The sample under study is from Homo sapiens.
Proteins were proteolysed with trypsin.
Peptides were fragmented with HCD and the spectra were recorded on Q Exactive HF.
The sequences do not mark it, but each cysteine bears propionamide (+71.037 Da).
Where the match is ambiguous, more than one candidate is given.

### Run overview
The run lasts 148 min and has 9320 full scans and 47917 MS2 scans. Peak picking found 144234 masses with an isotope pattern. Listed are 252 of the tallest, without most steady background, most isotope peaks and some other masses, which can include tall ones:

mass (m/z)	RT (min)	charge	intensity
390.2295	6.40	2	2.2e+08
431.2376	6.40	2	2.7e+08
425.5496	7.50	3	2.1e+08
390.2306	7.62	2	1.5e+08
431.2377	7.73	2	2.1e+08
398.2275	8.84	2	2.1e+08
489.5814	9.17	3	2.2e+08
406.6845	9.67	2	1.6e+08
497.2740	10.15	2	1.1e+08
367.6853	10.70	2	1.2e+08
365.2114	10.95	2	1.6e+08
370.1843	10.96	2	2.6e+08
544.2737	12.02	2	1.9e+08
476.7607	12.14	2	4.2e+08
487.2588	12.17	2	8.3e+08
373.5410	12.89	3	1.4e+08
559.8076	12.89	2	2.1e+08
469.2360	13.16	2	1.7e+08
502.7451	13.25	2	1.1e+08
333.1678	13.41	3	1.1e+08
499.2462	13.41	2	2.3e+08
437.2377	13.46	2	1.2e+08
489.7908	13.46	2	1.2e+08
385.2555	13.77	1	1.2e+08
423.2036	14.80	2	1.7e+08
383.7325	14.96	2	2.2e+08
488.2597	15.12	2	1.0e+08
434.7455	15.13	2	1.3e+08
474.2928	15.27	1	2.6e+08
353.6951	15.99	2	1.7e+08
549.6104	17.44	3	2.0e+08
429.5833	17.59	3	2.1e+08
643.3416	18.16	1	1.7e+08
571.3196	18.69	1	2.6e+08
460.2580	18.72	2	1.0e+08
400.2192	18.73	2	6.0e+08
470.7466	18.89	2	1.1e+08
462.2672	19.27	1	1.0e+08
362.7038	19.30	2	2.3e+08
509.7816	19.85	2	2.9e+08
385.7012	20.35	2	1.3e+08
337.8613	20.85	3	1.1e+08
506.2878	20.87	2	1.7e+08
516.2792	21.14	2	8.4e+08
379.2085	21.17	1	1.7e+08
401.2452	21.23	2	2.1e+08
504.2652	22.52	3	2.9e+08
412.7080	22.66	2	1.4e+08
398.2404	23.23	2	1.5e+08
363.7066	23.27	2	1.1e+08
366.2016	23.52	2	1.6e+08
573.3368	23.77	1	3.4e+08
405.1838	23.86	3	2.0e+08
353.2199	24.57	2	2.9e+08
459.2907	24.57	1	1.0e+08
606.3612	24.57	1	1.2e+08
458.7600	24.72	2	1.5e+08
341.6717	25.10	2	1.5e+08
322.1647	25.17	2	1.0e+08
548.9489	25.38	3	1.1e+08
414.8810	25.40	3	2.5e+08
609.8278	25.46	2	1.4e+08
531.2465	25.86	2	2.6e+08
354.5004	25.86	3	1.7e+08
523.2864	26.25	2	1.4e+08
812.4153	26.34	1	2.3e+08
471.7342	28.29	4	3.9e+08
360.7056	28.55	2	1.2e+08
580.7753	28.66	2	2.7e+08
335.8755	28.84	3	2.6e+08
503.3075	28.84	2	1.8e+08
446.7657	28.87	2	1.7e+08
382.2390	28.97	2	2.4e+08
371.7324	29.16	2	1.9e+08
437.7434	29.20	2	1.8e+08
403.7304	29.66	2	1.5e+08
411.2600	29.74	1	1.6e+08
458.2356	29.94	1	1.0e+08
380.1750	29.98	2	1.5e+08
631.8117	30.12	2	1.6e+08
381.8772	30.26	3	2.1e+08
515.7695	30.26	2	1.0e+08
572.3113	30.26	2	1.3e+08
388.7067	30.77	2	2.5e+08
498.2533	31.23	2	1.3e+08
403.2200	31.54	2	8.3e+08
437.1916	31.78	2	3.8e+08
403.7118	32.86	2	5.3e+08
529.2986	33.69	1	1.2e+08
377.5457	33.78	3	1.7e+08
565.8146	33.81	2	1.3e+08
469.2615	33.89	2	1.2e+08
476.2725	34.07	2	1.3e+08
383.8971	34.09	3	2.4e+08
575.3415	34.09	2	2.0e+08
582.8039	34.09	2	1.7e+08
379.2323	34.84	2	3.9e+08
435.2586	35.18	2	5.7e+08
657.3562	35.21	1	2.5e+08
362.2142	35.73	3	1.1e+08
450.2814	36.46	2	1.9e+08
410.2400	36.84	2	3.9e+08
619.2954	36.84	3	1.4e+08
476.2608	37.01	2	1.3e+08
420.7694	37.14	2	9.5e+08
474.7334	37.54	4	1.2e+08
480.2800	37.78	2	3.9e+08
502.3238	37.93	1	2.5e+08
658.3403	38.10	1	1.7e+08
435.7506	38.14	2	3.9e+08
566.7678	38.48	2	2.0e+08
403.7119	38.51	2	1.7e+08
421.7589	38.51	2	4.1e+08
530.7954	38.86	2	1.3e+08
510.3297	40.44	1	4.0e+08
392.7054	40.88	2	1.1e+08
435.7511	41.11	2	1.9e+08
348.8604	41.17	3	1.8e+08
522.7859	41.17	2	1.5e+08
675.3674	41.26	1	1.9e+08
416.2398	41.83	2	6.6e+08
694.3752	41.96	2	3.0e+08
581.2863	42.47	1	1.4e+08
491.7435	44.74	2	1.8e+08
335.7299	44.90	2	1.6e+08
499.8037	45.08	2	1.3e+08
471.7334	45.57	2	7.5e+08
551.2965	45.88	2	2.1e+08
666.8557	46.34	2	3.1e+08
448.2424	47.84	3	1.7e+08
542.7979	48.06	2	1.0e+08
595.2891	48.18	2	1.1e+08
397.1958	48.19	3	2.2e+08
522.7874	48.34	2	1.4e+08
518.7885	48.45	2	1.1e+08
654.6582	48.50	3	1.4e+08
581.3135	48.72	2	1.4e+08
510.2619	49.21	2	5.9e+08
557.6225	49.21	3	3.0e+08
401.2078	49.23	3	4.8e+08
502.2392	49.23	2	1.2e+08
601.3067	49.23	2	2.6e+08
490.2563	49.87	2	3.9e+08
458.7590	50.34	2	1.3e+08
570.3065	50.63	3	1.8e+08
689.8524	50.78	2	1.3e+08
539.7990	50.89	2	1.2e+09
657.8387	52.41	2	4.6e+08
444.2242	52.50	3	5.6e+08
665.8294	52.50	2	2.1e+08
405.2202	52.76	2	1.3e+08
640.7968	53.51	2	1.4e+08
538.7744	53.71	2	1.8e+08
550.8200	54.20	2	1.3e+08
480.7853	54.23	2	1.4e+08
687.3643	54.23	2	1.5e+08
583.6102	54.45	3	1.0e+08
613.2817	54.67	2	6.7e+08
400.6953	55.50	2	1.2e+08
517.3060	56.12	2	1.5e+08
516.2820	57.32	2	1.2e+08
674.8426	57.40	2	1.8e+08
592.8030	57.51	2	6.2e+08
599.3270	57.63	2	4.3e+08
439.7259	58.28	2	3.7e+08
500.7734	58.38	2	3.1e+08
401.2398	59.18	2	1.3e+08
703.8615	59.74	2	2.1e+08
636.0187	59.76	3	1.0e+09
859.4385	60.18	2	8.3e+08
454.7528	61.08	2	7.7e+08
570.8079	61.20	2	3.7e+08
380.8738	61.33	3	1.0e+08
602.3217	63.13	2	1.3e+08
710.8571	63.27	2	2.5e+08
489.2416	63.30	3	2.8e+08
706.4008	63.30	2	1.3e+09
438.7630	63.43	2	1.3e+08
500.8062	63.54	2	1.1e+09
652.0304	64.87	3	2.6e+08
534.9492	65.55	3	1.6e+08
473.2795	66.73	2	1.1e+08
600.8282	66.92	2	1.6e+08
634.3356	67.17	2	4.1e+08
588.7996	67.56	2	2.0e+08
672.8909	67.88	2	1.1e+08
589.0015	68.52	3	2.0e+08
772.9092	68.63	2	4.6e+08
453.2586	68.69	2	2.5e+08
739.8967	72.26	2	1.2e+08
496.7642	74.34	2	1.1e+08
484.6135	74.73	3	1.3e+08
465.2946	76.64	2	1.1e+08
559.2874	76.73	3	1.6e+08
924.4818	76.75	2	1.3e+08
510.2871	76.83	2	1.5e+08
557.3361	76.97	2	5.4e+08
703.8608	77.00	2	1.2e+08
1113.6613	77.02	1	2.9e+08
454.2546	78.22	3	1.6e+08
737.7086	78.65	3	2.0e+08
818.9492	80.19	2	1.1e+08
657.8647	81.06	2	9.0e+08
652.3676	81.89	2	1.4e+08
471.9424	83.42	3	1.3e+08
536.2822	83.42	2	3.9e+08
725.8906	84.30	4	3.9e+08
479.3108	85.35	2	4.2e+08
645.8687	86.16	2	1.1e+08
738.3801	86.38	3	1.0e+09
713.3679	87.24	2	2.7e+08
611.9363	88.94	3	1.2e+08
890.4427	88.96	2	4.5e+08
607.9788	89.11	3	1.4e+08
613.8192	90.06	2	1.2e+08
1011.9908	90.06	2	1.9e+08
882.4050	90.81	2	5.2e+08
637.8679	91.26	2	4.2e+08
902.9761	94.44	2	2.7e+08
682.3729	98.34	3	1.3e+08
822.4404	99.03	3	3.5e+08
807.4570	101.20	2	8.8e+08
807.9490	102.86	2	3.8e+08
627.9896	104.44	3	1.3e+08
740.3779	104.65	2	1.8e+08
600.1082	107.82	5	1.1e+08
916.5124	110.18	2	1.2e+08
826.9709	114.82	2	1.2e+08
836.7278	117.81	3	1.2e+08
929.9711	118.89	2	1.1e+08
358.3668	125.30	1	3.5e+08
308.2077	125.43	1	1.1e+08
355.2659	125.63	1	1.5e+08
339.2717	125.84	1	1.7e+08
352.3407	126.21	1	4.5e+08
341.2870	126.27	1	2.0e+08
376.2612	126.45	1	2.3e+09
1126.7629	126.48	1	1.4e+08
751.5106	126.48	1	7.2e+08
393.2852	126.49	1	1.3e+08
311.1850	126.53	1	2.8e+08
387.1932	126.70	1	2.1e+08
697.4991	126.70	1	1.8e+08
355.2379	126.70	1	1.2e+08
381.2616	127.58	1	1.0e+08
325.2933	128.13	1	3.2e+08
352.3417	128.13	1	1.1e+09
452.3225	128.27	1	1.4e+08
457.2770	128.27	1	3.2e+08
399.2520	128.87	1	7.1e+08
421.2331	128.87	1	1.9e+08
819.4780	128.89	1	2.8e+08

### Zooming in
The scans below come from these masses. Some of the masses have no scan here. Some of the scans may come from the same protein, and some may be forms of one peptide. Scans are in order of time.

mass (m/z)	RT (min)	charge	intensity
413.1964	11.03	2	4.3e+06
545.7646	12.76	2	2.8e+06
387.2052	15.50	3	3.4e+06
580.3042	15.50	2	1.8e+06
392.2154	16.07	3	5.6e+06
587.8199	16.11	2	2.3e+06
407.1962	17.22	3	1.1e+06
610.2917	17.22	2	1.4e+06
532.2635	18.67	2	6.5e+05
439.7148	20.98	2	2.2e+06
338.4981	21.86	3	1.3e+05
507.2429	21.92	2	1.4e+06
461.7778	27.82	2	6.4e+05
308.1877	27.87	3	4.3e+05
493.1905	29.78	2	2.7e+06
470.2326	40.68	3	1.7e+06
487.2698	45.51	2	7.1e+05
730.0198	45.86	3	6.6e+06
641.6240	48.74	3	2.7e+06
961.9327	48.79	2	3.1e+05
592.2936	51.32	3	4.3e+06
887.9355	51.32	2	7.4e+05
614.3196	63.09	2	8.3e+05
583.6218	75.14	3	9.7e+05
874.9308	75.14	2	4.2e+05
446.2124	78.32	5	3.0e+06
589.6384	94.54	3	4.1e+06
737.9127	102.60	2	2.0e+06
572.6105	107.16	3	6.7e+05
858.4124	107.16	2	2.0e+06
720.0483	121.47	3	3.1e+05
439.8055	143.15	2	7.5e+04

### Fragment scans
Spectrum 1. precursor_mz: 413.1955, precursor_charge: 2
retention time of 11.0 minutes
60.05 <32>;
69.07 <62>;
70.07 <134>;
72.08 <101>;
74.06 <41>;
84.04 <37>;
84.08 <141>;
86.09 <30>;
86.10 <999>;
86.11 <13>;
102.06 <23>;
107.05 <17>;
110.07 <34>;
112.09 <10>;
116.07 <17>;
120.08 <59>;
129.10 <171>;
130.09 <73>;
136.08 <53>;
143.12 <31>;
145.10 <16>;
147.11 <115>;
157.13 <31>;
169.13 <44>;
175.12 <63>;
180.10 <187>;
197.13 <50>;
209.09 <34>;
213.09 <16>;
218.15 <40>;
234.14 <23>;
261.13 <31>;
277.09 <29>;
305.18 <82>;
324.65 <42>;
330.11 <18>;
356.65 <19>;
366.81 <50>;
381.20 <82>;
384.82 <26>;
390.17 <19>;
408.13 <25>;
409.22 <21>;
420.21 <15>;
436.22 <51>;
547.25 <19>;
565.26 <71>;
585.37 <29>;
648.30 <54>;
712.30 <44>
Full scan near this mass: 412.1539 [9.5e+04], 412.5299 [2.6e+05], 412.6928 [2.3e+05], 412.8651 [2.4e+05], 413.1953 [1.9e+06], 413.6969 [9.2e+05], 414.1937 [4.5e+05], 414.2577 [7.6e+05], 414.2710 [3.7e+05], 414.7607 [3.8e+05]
Interpretation: IM[Oxidation]EMSAK
Match probability: 99%
Source protein: 4-trimethylaminobutyraldehyde dehydrogenase (ALDH9A1, P49189)
Assigned peaks: imm. L/I at 86.10; y_1-H2O at 129.10; imm. K-NH3 at 84.08; y_1 at 147.11; precursor-CH4SO^2 at 381.20; y_3 at 305.18; y_1-NH3 at 130.09; y_5 at 565.26; y_6-CH4SO at 648.30; y_4 at 436.22; b_2-CH4SO at 197.13; y_6 at 712.30; y_6-CH4SO^2 at 324.65; y_2 at 218.15; imm. E-H2O at 84.04; imm. S at 60.05; b_2 at 261.13; M[Oxidation]E internal at 277.09; M[Oxidation]EM internal at 408.13; imm. E at 102.06; b_3 at 390.17; y_6^2 at 356.65; y_5-H2O at 547.25

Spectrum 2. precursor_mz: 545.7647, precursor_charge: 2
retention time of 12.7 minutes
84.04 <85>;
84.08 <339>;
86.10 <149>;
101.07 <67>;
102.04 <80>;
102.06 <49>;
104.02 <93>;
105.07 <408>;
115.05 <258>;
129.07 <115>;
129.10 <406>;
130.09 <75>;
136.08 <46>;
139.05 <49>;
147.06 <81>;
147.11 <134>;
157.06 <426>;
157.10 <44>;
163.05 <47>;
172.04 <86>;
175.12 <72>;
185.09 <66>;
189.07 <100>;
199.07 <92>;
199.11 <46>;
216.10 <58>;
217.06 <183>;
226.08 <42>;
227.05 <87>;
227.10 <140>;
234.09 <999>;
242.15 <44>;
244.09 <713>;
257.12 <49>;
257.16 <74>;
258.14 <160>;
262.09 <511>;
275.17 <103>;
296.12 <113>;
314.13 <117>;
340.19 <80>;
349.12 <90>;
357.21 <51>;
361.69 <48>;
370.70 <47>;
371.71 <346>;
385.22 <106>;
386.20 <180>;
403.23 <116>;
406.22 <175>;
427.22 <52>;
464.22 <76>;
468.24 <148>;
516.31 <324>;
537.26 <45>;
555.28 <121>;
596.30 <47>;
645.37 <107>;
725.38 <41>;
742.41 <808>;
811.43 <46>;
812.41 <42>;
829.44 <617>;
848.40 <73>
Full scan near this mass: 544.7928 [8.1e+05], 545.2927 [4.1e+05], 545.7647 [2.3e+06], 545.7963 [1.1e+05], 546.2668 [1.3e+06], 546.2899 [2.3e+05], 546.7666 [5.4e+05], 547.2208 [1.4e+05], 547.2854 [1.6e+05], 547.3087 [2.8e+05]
Interpretation: SCSPELQQK
Match probability: 99%
Source protein: Carbonyl reductase [NADPH] 1 (CBR1, P16152)
Assigned peaks: a_2 at 234.09; y_6 at 742.41; y_7 at 829.44; b_2 at 262.09; y_1-H2O at 129.10; y_6^2 at 371.71; imm. K-NH3 at 84.08; y_4 at 516.31; y_3-NH3 at 386.20; y_7-H2O^2 at 406.22; y_2-NH3 at 258.14; imm. L/I at 86.10; PELQ internal at 468.24; PE internal at 227.10; y_1 at 147.11; SPE internal at 314.13; y_3 at 403.23; SPE-H2O internal at 296.12; y_3-H2O at 385.22; y_2 at 275.17; b_3 at 349.12; imm. E-H2O at 84.04; PEL internal at 340.19; y_1-NH3 at 130.09; y_2-H2O at 257.16; imm. Q at 101.07; SP internal at 185.09; SPEL internal at 427.22; imm. E at 102.06; QQ internal at 257.12; PELQQ internal at 596.30; PE-CO internal at 199.11; y_7-H2O at 811.43; LQ internal at 242.15; SP-CO internal at 157.10; y_7-NH3 at 812.41; y_6-NH3 at 725.38

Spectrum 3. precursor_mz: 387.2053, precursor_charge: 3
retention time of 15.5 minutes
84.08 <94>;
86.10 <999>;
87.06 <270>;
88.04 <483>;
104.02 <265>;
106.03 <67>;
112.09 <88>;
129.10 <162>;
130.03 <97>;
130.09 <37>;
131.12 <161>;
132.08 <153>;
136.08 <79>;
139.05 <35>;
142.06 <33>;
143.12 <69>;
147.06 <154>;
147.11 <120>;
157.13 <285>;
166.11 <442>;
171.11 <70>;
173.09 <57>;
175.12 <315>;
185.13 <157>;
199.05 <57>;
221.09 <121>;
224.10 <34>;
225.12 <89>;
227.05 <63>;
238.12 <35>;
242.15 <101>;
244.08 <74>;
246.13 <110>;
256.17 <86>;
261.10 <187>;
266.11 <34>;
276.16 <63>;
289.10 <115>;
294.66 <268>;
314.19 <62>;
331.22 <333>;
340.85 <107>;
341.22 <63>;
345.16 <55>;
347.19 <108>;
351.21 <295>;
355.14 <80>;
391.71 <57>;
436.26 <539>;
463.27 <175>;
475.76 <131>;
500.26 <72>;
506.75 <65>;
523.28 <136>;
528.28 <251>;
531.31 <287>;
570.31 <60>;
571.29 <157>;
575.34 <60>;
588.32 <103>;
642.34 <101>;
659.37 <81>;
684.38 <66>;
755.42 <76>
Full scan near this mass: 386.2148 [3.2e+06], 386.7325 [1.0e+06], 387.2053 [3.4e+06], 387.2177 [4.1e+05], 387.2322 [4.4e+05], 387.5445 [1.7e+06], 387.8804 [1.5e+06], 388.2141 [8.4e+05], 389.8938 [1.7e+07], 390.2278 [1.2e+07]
Interpretation: NCVAIAADRR
Match probability: 99%
Source protein: Proteasome subunit beta type-3 (PSMB3, P49720)
Assigned peaks: imm. L/I at 86.10; y_8^2 at 436.26; imm. D at 88.04; y_2^2 at 166.11; y_2 at 331.22; y_1 at 175.12; y_6^2 at 351.21; AI-CO internal at 157.13; a_1 at 87.06; y_5^2 at 294.66; a_2 at 261.10; AI internal at 185.13; y_5-NH3 at 571.29; y_9^2 at 523.28; b_2 at 289.10; y_5 at 588.32; imm. R-NH3 at 112.09; AIA internal at 256.17; y_7-NH3 at 755.42; y_4-NH3 at 500.26; VA internal at 171.11; VA-CO internal at 143.12; y_6-NH3 at 684.38; y_2-NH3 at 314.19; y_5-H2O at 570.31; CVA internal at 345.16

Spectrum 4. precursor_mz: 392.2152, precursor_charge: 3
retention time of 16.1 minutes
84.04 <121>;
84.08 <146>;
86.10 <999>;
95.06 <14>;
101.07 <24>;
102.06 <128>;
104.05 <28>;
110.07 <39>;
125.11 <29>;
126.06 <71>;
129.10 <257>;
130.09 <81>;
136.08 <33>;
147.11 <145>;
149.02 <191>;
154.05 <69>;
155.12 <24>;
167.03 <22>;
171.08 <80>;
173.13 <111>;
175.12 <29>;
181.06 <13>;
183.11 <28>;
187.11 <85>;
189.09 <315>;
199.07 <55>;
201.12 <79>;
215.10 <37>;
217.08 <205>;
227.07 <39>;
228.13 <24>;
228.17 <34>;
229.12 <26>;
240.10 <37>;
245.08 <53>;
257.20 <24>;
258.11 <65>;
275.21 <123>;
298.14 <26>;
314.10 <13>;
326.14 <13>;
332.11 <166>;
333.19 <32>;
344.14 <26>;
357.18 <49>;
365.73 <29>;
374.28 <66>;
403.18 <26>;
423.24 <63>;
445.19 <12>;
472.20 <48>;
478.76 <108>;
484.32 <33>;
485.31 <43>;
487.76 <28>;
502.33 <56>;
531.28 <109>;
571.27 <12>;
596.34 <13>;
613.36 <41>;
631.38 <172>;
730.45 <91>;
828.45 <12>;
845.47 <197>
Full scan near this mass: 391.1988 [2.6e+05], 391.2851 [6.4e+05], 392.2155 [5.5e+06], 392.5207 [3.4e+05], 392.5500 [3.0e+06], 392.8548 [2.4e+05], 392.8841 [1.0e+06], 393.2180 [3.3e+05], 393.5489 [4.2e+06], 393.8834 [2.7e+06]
Interpretation: LSEDVEQVKK
Match probability: 99%
Source protein: Syntaxin-1B (STX1B, P61266)
Assigned peaks: imm. L/I at 86.10; SE-CO internal at 189.09; y_1-H2O at 129.10; SE internal at 217.08; y_7 at 845.47; y_5 at 631.38; SED internal at 332.11; imm. K-NH3 at 84.08; y_1 at 147.11; imm. E at 102.06; y_2 at 275.21; imm. E-H2O at 84.04; a_2 at 173.13; y_9^2 at 531.28; y_8-H2O^2 at 478.76; y_6 at 730.45; DV-CO internal at 187.11; y_1-NH3 at 130.09; b_2 at 201.12; y_3 at 374.28; EQ internal at 258.11; y_7^2 at 423.24; y_4 at 502.33; SE-H2O internal at 199.07; ED internal at 245.08; VEQ internal at 357.18; y_4-NH3 at 485.31; y_5-H2O at 613.36; ED-H2O internal at 227.07; EQ-H2O internal at 240.10; DV internal at 215.10; VK internal at 228.17; y_4-H2O at 484.32; y_6^2 at 365.73; b_2-H2O at 183.11; y_8^2 at 487.76; EDV internal at 344.14; VE internal at 229.12; imm. Q at 101.07; y_2-H2O at 257.20; QV internal at 228.13; EDV-H2O internal at 326.14; SED-H2O internal at 314.10; y_7-NH3 at 828.45; b_4 at 445.19

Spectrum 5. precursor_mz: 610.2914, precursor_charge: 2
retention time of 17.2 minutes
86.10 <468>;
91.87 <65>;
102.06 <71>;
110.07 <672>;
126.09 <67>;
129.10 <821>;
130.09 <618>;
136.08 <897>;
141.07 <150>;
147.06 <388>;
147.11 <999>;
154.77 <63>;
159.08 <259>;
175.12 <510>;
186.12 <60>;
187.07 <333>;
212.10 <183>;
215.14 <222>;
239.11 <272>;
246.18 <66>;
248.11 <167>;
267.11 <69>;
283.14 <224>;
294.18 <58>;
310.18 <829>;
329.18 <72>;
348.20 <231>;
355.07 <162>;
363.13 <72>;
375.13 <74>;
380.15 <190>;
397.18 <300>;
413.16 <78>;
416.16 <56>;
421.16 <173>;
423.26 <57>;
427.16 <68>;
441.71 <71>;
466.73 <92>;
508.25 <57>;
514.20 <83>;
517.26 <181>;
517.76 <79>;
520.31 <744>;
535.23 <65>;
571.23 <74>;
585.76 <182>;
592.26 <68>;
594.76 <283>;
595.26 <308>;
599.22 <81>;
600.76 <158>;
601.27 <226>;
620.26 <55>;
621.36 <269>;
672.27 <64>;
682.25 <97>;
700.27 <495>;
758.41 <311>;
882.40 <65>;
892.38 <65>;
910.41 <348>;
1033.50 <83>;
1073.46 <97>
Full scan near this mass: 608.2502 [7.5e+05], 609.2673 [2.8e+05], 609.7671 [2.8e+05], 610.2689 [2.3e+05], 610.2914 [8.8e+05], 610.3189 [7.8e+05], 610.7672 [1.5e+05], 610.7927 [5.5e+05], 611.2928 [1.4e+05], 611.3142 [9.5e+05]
Interpretation: GETCHTPLYK
Match probability: 99%
Source protein: Contactin-associated protein 1 (CNTNAP1, P78357)
Assigned peaks: y_1 at 147.11; imm. Y at 136.08; y_2 at 310.18; y_1-H2O at 129.10; y_4 at 520.31; imm. H at 110.07; y_1-NH3 at 130.09; b_6 at 700.27; imm. L/I at 86.10; b_8 at 910.41; b_2 at 187.07; y_6 at 758.41; HT internal at 239.11; y_5 at 621.36; a_2 at 159.08; y_8^2 at 517.26; b_6-H2O at 682.25; b_9 at 1073.46; y_7^2 at 466.73; y_8 at 1033.50; TCHT internal at 514.20; b_5 at 599.22; TCH internal at 413.16; a_5 at 571.23; imm. E at 102.06; b_8-H2O at 892.38; a_6 at 672.27; y_3 at 423.26; y_8-H2O^2 at 508.25

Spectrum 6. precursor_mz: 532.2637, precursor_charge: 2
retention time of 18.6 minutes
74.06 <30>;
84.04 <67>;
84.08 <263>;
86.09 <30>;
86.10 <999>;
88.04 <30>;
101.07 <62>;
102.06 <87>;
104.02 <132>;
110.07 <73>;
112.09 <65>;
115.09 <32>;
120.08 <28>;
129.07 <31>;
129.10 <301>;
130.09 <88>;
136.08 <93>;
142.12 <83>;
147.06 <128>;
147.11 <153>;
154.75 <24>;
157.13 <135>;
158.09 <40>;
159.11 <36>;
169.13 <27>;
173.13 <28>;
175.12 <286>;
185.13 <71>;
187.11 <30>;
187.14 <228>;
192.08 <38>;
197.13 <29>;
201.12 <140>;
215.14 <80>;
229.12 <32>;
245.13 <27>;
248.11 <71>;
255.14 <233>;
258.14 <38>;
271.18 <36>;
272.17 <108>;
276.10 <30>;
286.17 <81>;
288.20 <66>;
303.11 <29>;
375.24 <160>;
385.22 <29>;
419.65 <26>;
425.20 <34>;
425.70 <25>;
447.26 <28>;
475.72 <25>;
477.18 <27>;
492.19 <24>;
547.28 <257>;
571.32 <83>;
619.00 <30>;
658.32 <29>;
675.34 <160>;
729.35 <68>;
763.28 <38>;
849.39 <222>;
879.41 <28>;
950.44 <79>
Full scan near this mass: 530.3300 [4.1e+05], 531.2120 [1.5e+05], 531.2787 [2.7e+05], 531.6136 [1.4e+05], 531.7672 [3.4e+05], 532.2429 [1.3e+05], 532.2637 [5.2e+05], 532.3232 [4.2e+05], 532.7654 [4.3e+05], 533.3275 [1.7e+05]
Interpretation: ITCQGDSLR
Match probability: 99%
Source protein: Immunoglobulin lambda variable 3-19 (IGLV3-19, P01714)
Assigned peaks: imm. L/I at 86.10; y_1 at 175.12; y_5 at 547.28; a_2 at 187.14; y_7 at 849.39; y_6 at 675.34; y_3 at 375.24; SL internal at 201.12; b_2 at 215.14; y_8 at 950.44; TC-CO internal at 248.11; imm. Q-NH3 at 84.04; y_2 at 288.20; imm. R-NH3 at 112.09; imm. Q at 101.07; y_1-NH3 at 158.09; y_2-NH3 at 271.18; y_7^2 at 425.20; imm. T at 74.06; imm. D at 88.04; TC internal at 276.10; CQ internal at 303.11; y_6-NH3 at 658.32; b_2-H2O at 197.13; SL-CO internal at 173.13; y_8^2 at 475.72

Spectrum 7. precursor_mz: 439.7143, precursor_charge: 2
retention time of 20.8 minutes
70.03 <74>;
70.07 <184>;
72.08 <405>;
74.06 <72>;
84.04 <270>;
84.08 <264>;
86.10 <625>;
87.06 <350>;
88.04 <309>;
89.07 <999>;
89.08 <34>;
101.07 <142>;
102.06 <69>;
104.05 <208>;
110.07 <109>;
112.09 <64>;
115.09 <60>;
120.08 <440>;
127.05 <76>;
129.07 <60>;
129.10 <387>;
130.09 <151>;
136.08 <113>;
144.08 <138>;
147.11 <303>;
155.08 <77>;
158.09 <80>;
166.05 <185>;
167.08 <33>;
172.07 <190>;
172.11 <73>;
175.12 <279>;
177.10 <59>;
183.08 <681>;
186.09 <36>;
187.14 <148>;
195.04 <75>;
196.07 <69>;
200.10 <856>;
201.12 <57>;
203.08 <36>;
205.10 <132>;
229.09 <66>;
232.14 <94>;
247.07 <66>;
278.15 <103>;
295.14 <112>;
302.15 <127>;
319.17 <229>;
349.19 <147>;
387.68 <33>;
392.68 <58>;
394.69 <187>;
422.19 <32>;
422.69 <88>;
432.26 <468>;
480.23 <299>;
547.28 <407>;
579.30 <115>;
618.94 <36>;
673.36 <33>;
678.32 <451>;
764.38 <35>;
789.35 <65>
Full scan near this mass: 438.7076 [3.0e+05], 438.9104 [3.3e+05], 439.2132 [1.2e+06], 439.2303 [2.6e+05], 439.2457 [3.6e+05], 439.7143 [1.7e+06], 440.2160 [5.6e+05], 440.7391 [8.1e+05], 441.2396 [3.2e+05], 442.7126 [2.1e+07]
Interpretation: NGGAVMAMK
Match probability: 98%
Source protein: Proteasome subunit beta type-3 (PSMB3, P49720)
Assigned peaks: imm. V at 72.08; y_1-H2O at 129.10; a_1 at 87.06; y_1 at 147.11; y_4 at 480.23; imm. K-NH3 at 84.08; imm. M at 104.05; b_2 at 172.07; y_1-NH3 at 130.09; y_3 at 349.19; a_2 at 144.08; y_5 at 579.30; y_2 at 278.15; b_3 at 229.09; GGA internal at 186.09; y_8 at 764.38
Looks chimeric with: AQMDLSGR/2 at m/z 439.21, with y_1 at 175.12; b_2 at 200.10; y_2 at 232.14; y_3 at 319.17; y_4 at 432.26; y_5 at 547.28; y_6 at 678.32

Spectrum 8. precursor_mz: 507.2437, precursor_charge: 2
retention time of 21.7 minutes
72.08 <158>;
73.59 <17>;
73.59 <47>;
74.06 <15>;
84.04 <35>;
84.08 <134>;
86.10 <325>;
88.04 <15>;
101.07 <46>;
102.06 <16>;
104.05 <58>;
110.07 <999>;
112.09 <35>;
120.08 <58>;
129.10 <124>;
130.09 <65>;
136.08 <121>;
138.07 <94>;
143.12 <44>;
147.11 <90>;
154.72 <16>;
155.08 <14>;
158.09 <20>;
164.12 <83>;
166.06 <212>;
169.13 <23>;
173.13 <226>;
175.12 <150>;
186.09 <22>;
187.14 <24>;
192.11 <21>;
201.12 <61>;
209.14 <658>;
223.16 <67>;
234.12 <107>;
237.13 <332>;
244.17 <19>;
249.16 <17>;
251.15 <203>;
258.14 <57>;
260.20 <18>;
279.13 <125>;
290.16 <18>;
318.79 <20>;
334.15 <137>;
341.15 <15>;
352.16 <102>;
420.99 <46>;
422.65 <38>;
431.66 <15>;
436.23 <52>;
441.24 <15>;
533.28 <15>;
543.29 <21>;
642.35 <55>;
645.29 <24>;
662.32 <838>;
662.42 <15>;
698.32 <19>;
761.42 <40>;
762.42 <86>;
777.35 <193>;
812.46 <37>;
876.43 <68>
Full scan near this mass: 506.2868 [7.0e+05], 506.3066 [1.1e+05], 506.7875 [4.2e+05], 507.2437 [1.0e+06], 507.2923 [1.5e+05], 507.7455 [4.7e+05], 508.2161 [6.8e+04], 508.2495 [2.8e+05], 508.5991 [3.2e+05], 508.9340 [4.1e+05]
Interpretation: HVDPENFR
Match probability: 98%
Source protein: Hemoglobin subunit beta (HBB, P68871) (or a close relative)
Assigned peaks: imm. H at 110.07; y_5 at 662.32; a_2 at 209.14; b_2 at 237.13; y_6 at 777.35; imm. V at 72.08; y_1 at 175.12; b_3-H2O at 334.15; b_3 at 352.16; y_7 at 876.43; imm. F at 120.08; y_3 at 436.23; imm. R-NH3 at 112.09; imm. E-H2O at 84.04; y_5-NH3 at 645.29; y_1-NH3 at 158.09; imm. E at 102.06; PEN internal at 341.15; imm. D at 88.04

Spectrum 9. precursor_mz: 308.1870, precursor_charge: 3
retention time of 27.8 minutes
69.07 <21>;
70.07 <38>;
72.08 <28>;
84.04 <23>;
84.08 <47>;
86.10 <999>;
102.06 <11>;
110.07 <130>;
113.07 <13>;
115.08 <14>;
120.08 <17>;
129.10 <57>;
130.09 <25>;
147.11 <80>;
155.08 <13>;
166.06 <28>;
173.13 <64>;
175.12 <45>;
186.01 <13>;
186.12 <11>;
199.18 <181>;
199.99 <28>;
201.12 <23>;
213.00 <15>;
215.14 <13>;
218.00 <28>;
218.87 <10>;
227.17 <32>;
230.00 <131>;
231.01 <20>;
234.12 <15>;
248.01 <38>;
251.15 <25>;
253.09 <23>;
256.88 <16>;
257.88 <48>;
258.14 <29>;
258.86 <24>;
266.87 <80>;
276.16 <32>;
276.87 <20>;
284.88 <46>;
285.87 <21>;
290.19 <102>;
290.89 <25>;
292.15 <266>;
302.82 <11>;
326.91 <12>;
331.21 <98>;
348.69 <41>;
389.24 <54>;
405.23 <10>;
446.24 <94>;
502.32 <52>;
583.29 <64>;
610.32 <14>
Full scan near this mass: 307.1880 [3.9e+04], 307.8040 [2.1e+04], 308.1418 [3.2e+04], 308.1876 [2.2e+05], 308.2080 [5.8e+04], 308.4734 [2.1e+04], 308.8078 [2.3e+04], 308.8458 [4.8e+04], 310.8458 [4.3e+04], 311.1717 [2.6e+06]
Interpretation: LLIHDGVR
Match probability: 99%
Source protein: Phospholysine phosphohistidine inorganic pyrophosphate phosphatase (LHPP, Q9H008)
Assigned peaks: imm. L/I at 86.10; y_5^2 at 292.15; a_2 at 199.18; imm. H at 110.07; y_3 at 331.21; y_4 at 446.24; y_5 at 583.29; y_1 at 175.12; y_6^2 at 348.69; b_2 at 227.17; imm. V at 72.08; IH internal at 251.15; HD internal at 253.09; y_7^2 at 405.23

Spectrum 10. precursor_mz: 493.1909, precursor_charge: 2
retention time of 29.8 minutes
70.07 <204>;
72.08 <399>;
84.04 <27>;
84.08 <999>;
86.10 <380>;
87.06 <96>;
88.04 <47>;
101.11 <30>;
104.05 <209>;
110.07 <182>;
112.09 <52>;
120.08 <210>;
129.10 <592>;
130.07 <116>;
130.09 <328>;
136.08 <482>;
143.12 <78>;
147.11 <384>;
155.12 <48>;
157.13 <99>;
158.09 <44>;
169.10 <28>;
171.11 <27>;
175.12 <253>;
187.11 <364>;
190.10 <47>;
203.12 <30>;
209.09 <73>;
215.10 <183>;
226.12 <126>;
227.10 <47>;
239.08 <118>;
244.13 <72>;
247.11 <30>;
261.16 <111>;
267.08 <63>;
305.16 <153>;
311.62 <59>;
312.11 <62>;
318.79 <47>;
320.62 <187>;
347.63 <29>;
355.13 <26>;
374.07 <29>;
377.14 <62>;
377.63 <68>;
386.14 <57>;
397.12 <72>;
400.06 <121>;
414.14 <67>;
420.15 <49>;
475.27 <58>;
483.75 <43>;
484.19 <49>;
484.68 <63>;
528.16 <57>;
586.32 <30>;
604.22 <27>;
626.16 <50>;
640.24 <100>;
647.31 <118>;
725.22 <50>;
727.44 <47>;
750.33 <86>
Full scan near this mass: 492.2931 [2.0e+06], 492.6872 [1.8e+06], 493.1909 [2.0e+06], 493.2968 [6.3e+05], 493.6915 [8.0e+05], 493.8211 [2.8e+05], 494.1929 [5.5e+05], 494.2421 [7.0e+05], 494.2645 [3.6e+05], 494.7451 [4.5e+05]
Interpretation: unidentified

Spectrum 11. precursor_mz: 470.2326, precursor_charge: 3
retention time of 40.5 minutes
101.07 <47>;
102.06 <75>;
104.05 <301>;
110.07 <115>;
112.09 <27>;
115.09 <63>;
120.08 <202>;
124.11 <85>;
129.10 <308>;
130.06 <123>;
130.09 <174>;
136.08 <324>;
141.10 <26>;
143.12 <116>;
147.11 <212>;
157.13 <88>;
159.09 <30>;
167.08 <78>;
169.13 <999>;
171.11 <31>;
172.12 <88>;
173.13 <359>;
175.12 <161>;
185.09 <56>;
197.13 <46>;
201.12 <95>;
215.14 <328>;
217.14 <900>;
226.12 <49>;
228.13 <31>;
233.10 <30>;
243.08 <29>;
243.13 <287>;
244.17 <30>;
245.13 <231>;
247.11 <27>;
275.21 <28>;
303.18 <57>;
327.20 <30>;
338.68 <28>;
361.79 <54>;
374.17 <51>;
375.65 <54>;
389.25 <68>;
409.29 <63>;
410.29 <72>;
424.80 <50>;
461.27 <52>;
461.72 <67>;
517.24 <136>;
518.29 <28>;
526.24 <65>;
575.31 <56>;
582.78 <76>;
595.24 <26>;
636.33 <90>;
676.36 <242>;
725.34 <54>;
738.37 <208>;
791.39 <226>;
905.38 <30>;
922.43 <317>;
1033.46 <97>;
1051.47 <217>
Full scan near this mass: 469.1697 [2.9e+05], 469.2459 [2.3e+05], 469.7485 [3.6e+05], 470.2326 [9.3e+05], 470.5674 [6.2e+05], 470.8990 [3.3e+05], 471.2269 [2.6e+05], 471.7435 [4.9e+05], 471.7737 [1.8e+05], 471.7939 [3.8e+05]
Interpretation: LNVLEAEMSPQR plus a sodium ion in place of a proton (+21.982 Da), site not determined
Match probability: 30%
Source protein: Coiled-coil domain-containing protein 194 (CCDC194, A0A1B0GVG4), if the peptide is right
Assigned peaks: b_8 at 922.43; imm. M at 104.05; b_7 at 791.39; y_1 at 175.12; imm. E at 102.06; y_2 at 303.18; y_6^2 at 374.17; imm. Q at 101.07; b_2 at 228.13; b_3 at 327.20; imm. R-NH3 at 112.09

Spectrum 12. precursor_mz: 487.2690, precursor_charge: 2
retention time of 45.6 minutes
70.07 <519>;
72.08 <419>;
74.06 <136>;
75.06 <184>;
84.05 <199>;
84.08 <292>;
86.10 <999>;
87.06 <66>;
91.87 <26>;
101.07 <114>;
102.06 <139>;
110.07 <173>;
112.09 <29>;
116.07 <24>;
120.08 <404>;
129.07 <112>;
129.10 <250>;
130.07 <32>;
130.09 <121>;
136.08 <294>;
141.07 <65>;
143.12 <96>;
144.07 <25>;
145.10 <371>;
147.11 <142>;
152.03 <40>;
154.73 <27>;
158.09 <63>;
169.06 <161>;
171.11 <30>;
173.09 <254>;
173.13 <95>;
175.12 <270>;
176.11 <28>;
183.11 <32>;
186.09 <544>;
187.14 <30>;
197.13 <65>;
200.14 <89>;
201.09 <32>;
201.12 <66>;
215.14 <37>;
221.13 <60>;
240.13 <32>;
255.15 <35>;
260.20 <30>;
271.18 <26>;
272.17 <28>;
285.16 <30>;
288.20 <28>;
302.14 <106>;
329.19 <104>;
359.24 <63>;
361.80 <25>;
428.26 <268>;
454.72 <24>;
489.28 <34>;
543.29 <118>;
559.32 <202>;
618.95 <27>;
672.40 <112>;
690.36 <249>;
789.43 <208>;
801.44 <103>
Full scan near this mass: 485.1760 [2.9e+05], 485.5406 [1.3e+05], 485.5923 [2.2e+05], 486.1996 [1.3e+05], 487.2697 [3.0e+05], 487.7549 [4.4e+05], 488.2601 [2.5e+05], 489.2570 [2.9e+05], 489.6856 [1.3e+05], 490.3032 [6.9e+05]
Interpretation: TAELAEALR
Match probability: 99%
Source protein: Contactin-associated protein 1 (CNTNAP1, P78357)
Assigned peaks: imm. L/I at 86.10; a_2 at 145.10; y_1 at 175.12; b_2 at 173.09; y_5 at 559.32; imm. E-H2O at 84.05; imm. E at 102.06; a_1 at 74.06; y_6 at 672.40; b_3 at 302.14; y_3 at 359.24; y_1-NH3 at 158.09; imm. R-NH3 at 112.09; y_2 at 288.20; y_2-NH3 at 271.18

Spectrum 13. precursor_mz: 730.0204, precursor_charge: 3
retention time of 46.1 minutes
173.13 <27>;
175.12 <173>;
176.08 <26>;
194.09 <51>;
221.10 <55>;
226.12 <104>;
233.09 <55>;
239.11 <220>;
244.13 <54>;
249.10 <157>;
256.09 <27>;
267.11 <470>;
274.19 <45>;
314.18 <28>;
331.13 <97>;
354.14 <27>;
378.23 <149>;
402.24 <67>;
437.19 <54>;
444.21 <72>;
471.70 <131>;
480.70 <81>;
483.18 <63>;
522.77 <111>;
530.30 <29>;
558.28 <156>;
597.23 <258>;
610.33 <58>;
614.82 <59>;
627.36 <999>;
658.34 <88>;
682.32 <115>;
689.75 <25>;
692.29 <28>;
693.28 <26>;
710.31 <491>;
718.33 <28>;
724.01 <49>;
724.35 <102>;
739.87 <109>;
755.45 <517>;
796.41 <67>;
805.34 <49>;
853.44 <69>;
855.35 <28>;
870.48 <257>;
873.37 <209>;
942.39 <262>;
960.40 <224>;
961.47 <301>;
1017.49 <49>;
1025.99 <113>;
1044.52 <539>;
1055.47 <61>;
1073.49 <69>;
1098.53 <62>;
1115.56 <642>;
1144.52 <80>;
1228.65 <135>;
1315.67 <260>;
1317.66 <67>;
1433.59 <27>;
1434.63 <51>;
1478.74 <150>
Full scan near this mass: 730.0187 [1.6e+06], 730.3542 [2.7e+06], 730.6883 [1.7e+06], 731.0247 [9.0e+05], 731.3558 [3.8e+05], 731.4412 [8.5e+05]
Interpretation: HESENLYSIACDKPQQVR
Match probability: 99%
Source protein: Collagen alpha-2(VI) chain (COL6A2, P12110)
Assigned peaks: y_5 at 627.36; y_9 at 1115.56; y_8 at 1044.52; y_6 at 755.45; b_6 at 710.31; b_2 at 267.11; y_16^2 at 961.47; b_8-H2O at 942.39; y_11 at 1315.67; b_5 at 597.23; y_7 at 870.48; b_8 at 960.40; a_2 at 239.11; b_7 at 873.37; y_1 at 175.12; b_2-H2O at 249.10; y_9^2 at 558.28; y_12 at 1478.74; y_6^2 at 378.23; y_10 at 1228.65; b_8-H2O^2 at 471.70; a_6 at 682.32; y_17^2 at 1025.99; y_8^2 at 522.77; y_12^2 at 739.87; PQ internal at 226.12; precursor-NH3^3 at 724.35; SEN internal at 331.13; y_11^2 at 658.34; b_8^2 at 480.70; b_10 at 1144.52; SENL internal at 444.21; y_14^2 at 853.44; b_9 at 1073.49; y_3 at 402.24; y_13^2 at 796.41; b_4 at 483.18; y_9-NH3 at 1098.53; b_9-H2O at 1055.47; y_10^2 at 614.82; y_5-NH3 at 610.33; b_4-H2O^2 at 233.09; DK internal at 244.13; b_7^2 at 437.19; precursor-H2O^3 at 724.01; y_2 at 274.19; y_4 at 530.30; y_5^2 at 314.18; b_6-H2O at 692.29; b_12 at 1433.59; b_3 at 354.14; b_6-NH3 at 693.28

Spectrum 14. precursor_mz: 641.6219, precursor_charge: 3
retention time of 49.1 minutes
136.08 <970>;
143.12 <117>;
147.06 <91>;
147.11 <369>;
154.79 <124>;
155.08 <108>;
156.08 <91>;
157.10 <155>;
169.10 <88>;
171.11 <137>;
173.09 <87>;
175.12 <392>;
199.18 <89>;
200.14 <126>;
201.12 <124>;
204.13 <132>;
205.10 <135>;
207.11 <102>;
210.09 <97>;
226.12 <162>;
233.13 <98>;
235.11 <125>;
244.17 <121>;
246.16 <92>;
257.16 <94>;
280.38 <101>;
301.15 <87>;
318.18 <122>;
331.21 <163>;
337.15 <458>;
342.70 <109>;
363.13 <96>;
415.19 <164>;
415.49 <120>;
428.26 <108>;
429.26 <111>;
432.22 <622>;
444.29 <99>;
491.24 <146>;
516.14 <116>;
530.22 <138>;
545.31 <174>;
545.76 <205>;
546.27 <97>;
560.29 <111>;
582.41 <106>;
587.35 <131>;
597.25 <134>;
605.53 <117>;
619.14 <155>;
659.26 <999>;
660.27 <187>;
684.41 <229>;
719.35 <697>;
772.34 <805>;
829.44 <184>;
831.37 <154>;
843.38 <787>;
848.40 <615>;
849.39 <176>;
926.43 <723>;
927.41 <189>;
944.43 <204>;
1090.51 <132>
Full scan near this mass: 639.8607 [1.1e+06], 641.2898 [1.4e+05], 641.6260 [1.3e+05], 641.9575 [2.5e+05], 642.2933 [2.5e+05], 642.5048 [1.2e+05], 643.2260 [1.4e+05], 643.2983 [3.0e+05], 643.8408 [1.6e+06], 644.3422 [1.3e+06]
Interpretation: EREDEIATMECINNGK
Match probability: 99%
Source protein: 4-trimethylaminobutyraldehyde dehydrogenase (ALDH9A1, P49189)
Assigned peaks: b_5 at 659.26; b_6 at 772.34; b_7 at 843.38; b_8-H2O at 926.43; y_6 at 719.35; y_4 at 432.22; y_7 at 848.40; y_1 at 147.11; b_8 at 944.43; b_8-NH3 at 927.41; y_5 at 545.31; b_3 at 415.19; y_7-NH3 at 831.37; b_4 at 530.22; y_2 at 204.13; y_3 at 318.18; AT-H2O internal at 155.08; AT internal at 173.09; y_3-NH3 at 301.15

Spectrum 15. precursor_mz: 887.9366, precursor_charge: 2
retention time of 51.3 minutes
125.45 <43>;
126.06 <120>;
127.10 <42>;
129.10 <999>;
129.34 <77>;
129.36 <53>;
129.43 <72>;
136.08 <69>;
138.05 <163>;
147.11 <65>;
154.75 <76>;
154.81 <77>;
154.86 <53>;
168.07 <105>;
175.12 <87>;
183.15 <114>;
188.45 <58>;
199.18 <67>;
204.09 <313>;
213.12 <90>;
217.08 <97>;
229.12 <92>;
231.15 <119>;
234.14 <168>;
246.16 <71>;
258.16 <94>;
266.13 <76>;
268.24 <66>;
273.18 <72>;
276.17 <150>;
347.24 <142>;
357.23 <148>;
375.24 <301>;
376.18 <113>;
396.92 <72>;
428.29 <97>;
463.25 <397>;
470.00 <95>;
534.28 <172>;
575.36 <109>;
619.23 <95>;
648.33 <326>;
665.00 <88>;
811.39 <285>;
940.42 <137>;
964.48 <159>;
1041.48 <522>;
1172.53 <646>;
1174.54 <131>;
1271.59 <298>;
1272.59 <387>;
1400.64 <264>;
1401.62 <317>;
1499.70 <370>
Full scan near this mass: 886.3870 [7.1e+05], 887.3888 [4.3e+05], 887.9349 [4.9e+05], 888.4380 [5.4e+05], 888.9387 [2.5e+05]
Interpretation: KFVEVMTEYNATQSK
Match probability: 99%
Source protein: Syntaxin-1B (STX1B, P61266)
Assigned peaks: y_1-H2O at 129.10; y_10 at 1172.53; y_9 at 1041.48; y_4 at 463.25; y_11 isotope at 1272.59; y_13 at 1499.70; y_6 at 648.33; b_3 at 375.24; y_11 at 1271.59; y_7 at 811.39; y_12 at 1400.64; y_5 at 534.28; y_2 at 234.14; b_8 at 964.48; b_2 at 276.17; b_3-H2O at 357.23; a_3 at 347.24; FVE internal at 376.18; b_2-H2O at 258.16; VE internal at 229.12; imm. Y at 136.08; y_1 at 147.11

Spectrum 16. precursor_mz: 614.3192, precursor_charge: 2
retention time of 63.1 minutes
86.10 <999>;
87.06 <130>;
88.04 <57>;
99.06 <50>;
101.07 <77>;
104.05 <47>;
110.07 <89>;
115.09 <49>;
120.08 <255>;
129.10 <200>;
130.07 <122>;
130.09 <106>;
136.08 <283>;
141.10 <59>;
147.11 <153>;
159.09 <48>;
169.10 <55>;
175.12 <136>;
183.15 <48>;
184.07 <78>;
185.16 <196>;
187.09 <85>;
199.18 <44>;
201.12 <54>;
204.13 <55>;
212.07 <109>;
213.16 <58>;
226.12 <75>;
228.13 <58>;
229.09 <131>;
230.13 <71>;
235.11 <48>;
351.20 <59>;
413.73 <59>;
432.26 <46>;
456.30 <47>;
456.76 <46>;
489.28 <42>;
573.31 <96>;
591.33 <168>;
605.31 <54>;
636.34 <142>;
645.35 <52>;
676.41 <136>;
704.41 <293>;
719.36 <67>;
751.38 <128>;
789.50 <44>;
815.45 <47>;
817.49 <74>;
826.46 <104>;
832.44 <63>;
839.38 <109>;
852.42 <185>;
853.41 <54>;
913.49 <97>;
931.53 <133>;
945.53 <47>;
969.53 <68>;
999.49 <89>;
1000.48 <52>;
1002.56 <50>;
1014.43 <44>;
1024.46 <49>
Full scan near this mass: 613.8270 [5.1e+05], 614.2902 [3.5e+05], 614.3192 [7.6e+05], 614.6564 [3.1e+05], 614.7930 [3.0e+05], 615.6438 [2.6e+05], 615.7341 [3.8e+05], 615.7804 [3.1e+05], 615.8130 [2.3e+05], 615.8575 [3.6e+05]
Interpretation: QWSPCVAPLR
Match probability: 90%
Source protein: Kelch repeat and BTB domain-containing protein 11 (KBTBD11, O94819)
Assigned peaks: imm. L/I at 86.10; y_1 at 175.12; y_7 at 826.46; y_8 at 913.49; a_1 at 101.07; y_7^2 at 413.73; precursor-H2O^2 at 605.31; imm. W at 159.09; y_4 at 456.30

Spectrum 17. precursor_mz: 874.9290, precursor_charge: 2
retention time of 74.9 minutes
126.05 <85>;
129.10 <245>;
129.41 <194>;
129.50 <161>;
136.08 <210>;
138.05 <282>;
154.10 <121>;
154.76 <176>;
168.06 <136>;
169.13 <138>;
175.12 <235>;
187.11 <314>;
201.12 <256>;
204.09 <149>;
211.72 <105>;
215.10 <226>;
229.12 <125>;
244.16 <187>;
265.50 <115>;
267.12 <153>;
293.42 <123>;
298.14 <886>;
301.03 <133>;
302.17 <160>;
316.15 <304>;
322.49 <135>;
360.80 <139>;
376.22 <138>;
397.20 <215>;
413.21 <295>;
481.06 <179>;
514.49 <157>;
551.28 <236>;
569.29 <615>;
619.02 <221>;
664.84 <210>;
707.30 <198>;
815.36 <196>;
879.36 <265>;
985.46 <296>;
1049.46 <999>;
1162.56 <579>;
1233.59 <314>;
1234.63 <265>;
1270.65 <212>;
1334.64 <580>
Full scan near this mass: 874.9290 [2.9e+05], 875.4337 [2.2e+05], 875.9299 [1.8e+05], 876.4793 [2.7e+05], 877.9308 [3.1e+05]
Interpretation: DVTVTAIGIGDM[Oxidation]FHEK
Match probability: 99%
Source protein: Collagen alpha-2(VI) chain (COL6A2, P12110)
Assigned peaks: y_9 at 1049.46; b_3-H2O at 298.14; b_6-H2O at 569.29; y_12 at 1334.64; y_10 at 1162.56; y_11 at 1233.59; a_2 at 187.11; b_3 at 316.15; y_3 at 413.21; y_7 at 879.36; VT internal at 201.12; y_1-H2O at 129.10; b_2 at 215.10; b_4-H2O at 397.20; y_7-CH4SO at 815.36; TVT internal at 302.17

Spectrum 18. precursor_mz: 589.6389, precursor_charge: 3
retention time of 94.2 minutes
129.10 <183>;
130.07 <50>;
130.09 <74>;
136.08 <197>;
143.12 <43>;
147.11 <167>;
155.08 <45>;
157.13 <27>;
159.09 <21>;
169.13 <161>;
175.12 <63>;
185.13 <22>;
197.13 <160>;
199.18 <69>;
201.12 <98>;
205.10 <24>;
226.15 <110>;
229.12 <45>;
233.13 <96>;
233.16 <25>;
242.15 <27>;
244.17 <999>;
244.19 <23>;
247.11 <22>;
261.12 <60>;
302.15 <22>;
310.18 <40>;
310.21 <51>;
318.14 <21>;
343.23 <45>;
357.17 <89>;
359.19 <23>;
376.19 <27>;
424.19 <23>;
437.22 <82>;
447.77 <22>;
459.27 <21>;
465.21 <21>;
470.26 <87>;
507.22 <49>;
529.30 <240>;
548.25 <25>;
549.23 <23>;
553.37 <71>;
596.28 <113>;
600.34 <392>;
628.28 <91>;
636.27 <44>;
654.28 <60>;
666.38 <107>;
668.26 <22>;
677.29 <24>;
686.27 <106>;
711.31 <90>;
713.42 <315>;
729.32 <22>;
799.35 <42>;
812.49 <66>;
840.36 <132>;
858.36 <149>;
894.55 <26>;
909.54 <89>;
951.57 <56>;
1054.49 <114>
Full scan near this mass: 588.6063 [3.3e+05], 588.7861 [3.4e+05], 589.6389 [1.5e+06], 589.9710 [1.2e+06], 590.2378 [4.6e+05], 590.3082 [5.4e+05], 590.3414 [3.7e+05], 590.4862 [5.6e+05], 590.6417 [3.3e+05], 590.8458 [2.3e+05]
Interpretation: FGPYYTEPVIAGLDPK
Match probability: 99%
Source protein: Proteasome subunit beta type-3 (PSMB3, P49720)
Assigned peaks: y_2 at 244.17; y_6 at 600.34; y_7 at 713.42; y_5 at 529.30; imm. Y at 136.08; y_1-H2O at 129.10; y_1 at 147.11; PV-CO internal at 169.13; PV internal at 197.13; b_7 at 858.36; b_7-H2O at 840.36; b_9 at 1054.49; y_2-H2O at 226.15; LD-CO internal at 201.12; PY-CO internal at 233.13; b_5 at 628.28; b_6-H2O at 711.31; AGLD internal at 357.17; y_9 at 909.54; a_4 at 437.22; y_1-NH3 at 130.09; y_8 at 812.49; PYYTE internal at 654.28; PY internal at 261.12; PVI internal at 310.21; GP internal at 155.08; LD internal at 229.12; IA-CO internal at 157.13; IAG internal at 242.15; b_2 at 205.10; y_3 at 359.19; PYY internal at 424.19; b_6 at 729.32; IA internal at 185.13; b_3 at 302.15; GPY internal at 318.14; b_4 at 465.21

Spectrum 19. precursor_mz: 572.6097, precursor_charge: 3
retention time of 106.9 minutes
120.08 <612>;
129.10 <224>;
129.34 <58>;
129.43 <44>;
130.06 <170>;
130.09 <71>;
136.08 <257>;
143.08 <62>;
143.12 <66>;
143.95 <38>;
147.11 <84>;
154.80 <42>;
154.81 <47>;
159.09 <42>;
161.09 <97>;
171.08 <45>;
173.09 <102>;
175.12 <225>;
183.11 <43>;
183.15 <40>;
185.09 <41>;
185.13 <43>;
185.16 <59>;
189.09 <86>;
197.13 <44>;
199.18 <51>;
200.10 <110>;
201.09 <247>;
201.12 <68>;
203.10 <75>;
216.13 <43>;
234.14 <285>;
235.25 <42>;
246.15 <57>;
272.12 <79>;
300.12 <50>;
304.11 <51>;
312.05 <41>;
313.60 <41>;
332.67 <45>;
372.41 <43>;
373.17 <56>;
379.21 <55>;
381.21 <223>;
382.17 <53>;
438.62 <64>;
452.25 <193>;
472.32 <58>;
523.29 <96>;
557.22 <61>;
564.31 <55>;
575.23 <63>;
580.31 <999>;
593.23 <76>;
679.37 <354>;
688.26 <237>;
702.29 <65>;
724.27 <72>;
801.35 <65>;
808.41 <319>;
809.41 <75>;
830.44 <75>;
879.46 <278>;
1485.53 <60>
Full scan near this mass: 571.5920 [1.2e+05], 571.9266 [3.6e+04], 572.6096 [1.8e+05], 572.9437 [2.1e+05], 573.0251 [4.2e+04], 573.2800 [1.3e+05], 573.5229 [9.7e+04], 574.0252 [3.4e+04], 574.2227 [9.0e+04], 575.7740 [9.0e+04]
Interpretation: STTTSDMIAEVGAAFSK
Match probability: 99%
Source protein: ATP-dependent (S)-NAD(P)H-hydrate dehydratase (NAXD, Q8IW45)
Assigned peaks: y_6 at 580.31; imm. F at 120.08; y_7 at 679.37; y_8 at 808.41; y_2 at 234.14; y_9 at 879.46; AE internal at 201.09; y_1-H2O at 129.10; y_3 at 381.21; y_4 at 452.25; GAA internal at 200.10; AE-CO internal at 173.09; a_2 at 161.09; y_5 at 523.29; b_2 at 189.09; y_1 at 147.11; b_3-H2O at 272.12; b_6 at 593.23; TT internal at 203.10; b_7 at 724.27; y_1-NH3 at 130.09; b_6-H2O at 575.23; AA internal at 143.08; b_4-H2O at 373.17; TSD internal at 304.11; b_2-H2O at 171.08; IA internal at 185.13; y_2-H2O at 216.13; TT-H2O internal at 185.09

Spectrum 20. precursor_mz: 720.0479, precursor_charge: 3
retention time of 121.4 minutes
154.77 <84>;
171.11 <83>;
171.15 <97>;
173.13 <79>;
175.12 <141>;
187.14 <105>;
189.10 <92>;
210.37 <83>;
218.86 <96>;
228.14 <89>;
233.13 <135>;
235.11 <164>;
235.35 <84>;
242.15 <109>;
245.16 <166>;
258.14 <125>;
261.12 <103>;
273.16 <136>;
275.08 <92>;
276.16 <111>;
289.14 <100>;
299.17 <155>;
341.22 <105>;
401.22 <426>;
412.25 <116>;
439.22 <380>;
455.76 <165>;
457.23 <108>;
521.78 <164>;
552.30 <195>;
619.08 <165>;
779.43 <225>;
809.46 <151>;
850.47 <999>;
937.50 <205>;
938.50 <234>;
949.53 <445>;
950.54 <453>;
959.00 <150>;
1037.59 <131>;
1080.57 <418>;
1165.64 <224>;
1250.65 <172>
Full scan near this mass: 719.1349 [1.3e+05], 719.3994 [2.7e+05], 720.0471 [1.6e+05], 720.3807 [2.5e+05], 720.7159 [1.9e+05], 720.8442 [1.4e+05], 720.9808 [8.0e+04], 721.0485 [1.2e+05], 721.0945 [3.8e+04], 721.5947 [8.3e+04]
Interpretation: QIKPYTLM[Oxidation]SMVANLLYEK
Match probability: 70%
Competing matches: QIKPYTLMSM[Oxidation]VANLLYEK, probability 20%
Source protein: Proteasome subunit beta type-3 (PSMB3, P49720)
Assigned peaks (best match): y_7 at 850.47; y_8 at 949.53; y_9 at 1080.57; y_3 at 439.22; y_6 at 779.43; y_4 at 552.30; y_11-CH4SO at 1250.65; ANL internal at 299.17; y_16^2 at 959.00; y_2-H2O at 258.14; ANLL internal at 412.25; y_2 at 276.16; b_2 at 242.15; NLL internal at 341.22

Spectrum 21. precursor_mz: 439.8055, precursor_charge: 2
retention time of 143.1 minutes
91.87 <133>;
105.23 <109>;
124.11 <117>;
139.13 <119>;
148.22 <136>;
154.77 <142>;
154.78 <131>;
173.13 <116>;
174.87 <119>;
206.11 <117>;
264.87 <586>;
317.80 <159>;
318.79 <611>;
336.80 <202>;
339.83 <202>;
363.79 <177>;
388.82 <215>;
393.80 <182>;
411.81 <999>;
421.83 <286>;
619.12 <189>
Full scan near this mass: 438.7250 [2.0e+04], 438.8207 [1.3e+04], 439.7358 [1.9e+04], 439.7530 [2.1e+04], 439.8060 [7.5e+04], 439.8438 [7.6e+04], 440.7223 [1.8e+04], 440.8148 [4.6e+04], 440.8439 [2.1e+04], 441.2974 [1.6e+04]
Interpretation: unidentified

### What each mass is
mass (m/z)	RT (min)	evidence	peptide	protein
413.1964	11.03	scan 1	IM[Oxidation]EMSAK	ALDH9A1
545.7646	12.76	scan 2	SCSPELQQK	CBR1
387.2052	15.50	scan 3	NCVAIAADRR	PSMB3
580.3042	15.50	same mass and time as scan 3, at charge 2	NCVAIAADRR	PSMB3
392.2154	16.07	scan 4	LSEDVEQVKK	STX1B
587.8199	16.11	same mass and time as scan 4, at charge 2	LSEDVEQVKK	STX1B
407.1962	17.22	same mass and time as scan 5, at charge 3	GETCHTPLYK	CNTNAP1
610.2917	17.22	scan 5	GETCHTPLYK	CNTNAP1
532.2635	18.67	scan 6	ITCQGDSLR	IGLV3-19
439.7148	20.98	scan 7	NGGAVMAMK	PSMB3
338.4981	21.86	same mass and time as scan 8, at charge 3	HVDPENFR	HBB (or a close relative)
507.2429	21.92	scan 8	HVDPENFR	HBB (or a close relative)
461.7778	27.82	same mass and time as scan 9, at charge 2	LLIHDGVR	LHPP
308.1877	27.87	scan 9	LLIHDGVR	LHPP
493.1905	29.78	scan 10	unknown	-
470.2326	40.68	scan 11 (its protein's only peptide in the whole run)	LNVLEAEMSPQR with a sodium ion in place of a proton (+21.982 Da); the site is not settled (only a guess)	CCDC194, if the peptide is right (rests on one peptide)
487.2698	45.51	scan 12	TAELAEALR	CNTNAP1
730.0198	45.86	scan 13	HESENLYSIACDKPQQVR	COL6A2
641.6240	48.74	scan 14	EREDEIATMECINNGK	ALDH9A1
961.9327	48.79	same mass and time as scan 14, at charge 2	EREDEIATMECINNGK	ALDH9A1
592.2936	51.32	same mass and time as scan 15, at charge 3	KFVEVMTEYNATQSK	STX1B
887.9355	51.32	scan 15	KFVEVMTEYNATQSK	STX1B
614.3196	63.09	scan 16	QWSPCVAPLR	KBTBD11
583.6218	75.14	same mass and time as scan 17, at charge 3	DVTVTAIGIGDM[Oxidation]FHEK	COL6A2
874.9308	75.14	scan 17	DVTVTAIGIGDM[Oxidation]FHEK	COL6A2
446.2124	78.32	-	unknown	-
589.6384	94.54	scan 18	FGPYYTEPVIAGLDPK	PSMB3
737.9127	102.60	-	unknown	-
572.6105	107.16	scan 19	STTTSDMIAEVGAAFSK	NAXD
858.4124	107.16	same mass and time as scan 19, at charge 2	STTTSDMIAEVGAAFSK	NAXD
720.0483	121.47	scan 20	QIKPYTLM[Oxidation]SMVANLLYEK (site uncertain)	PSMB3
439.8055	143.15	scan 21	unknown	-

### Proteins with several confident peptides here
- Scans 1 and 14: 2 peptides of 4-trimethylaminobutyraldehyde dehydrogenase (ALDH9A1, P49189). These scans cover residues 86-101 and 240-246 of its 494 residues.
- Scans 3, 7, 18 and 20: 4 peptides of Proteasome subunit beta type-3 (PSMB3, P49720). These scans cover residues 7-15, 18-27, 81-98 and 100-115 of its 205 residues.
- Scans 4 and 15: 2 peptides of Syntaxin-1B (STX1B, P61266). These scans cover residues 46-55 and 125-139 of its 288 residues.
- Scans 5 and 12: 2 peptides of Contactin-associated protein 1 (CNTNAP1, P78357). These scans cover residues 573-582 and 1232-1240 of its 1384 residues.
- Scans 13 and 17: 2 peptides of Collagen alpha-2(VI) chain (COL6A2, P12110). These scans cover residues 751-784 of its 1019 residues.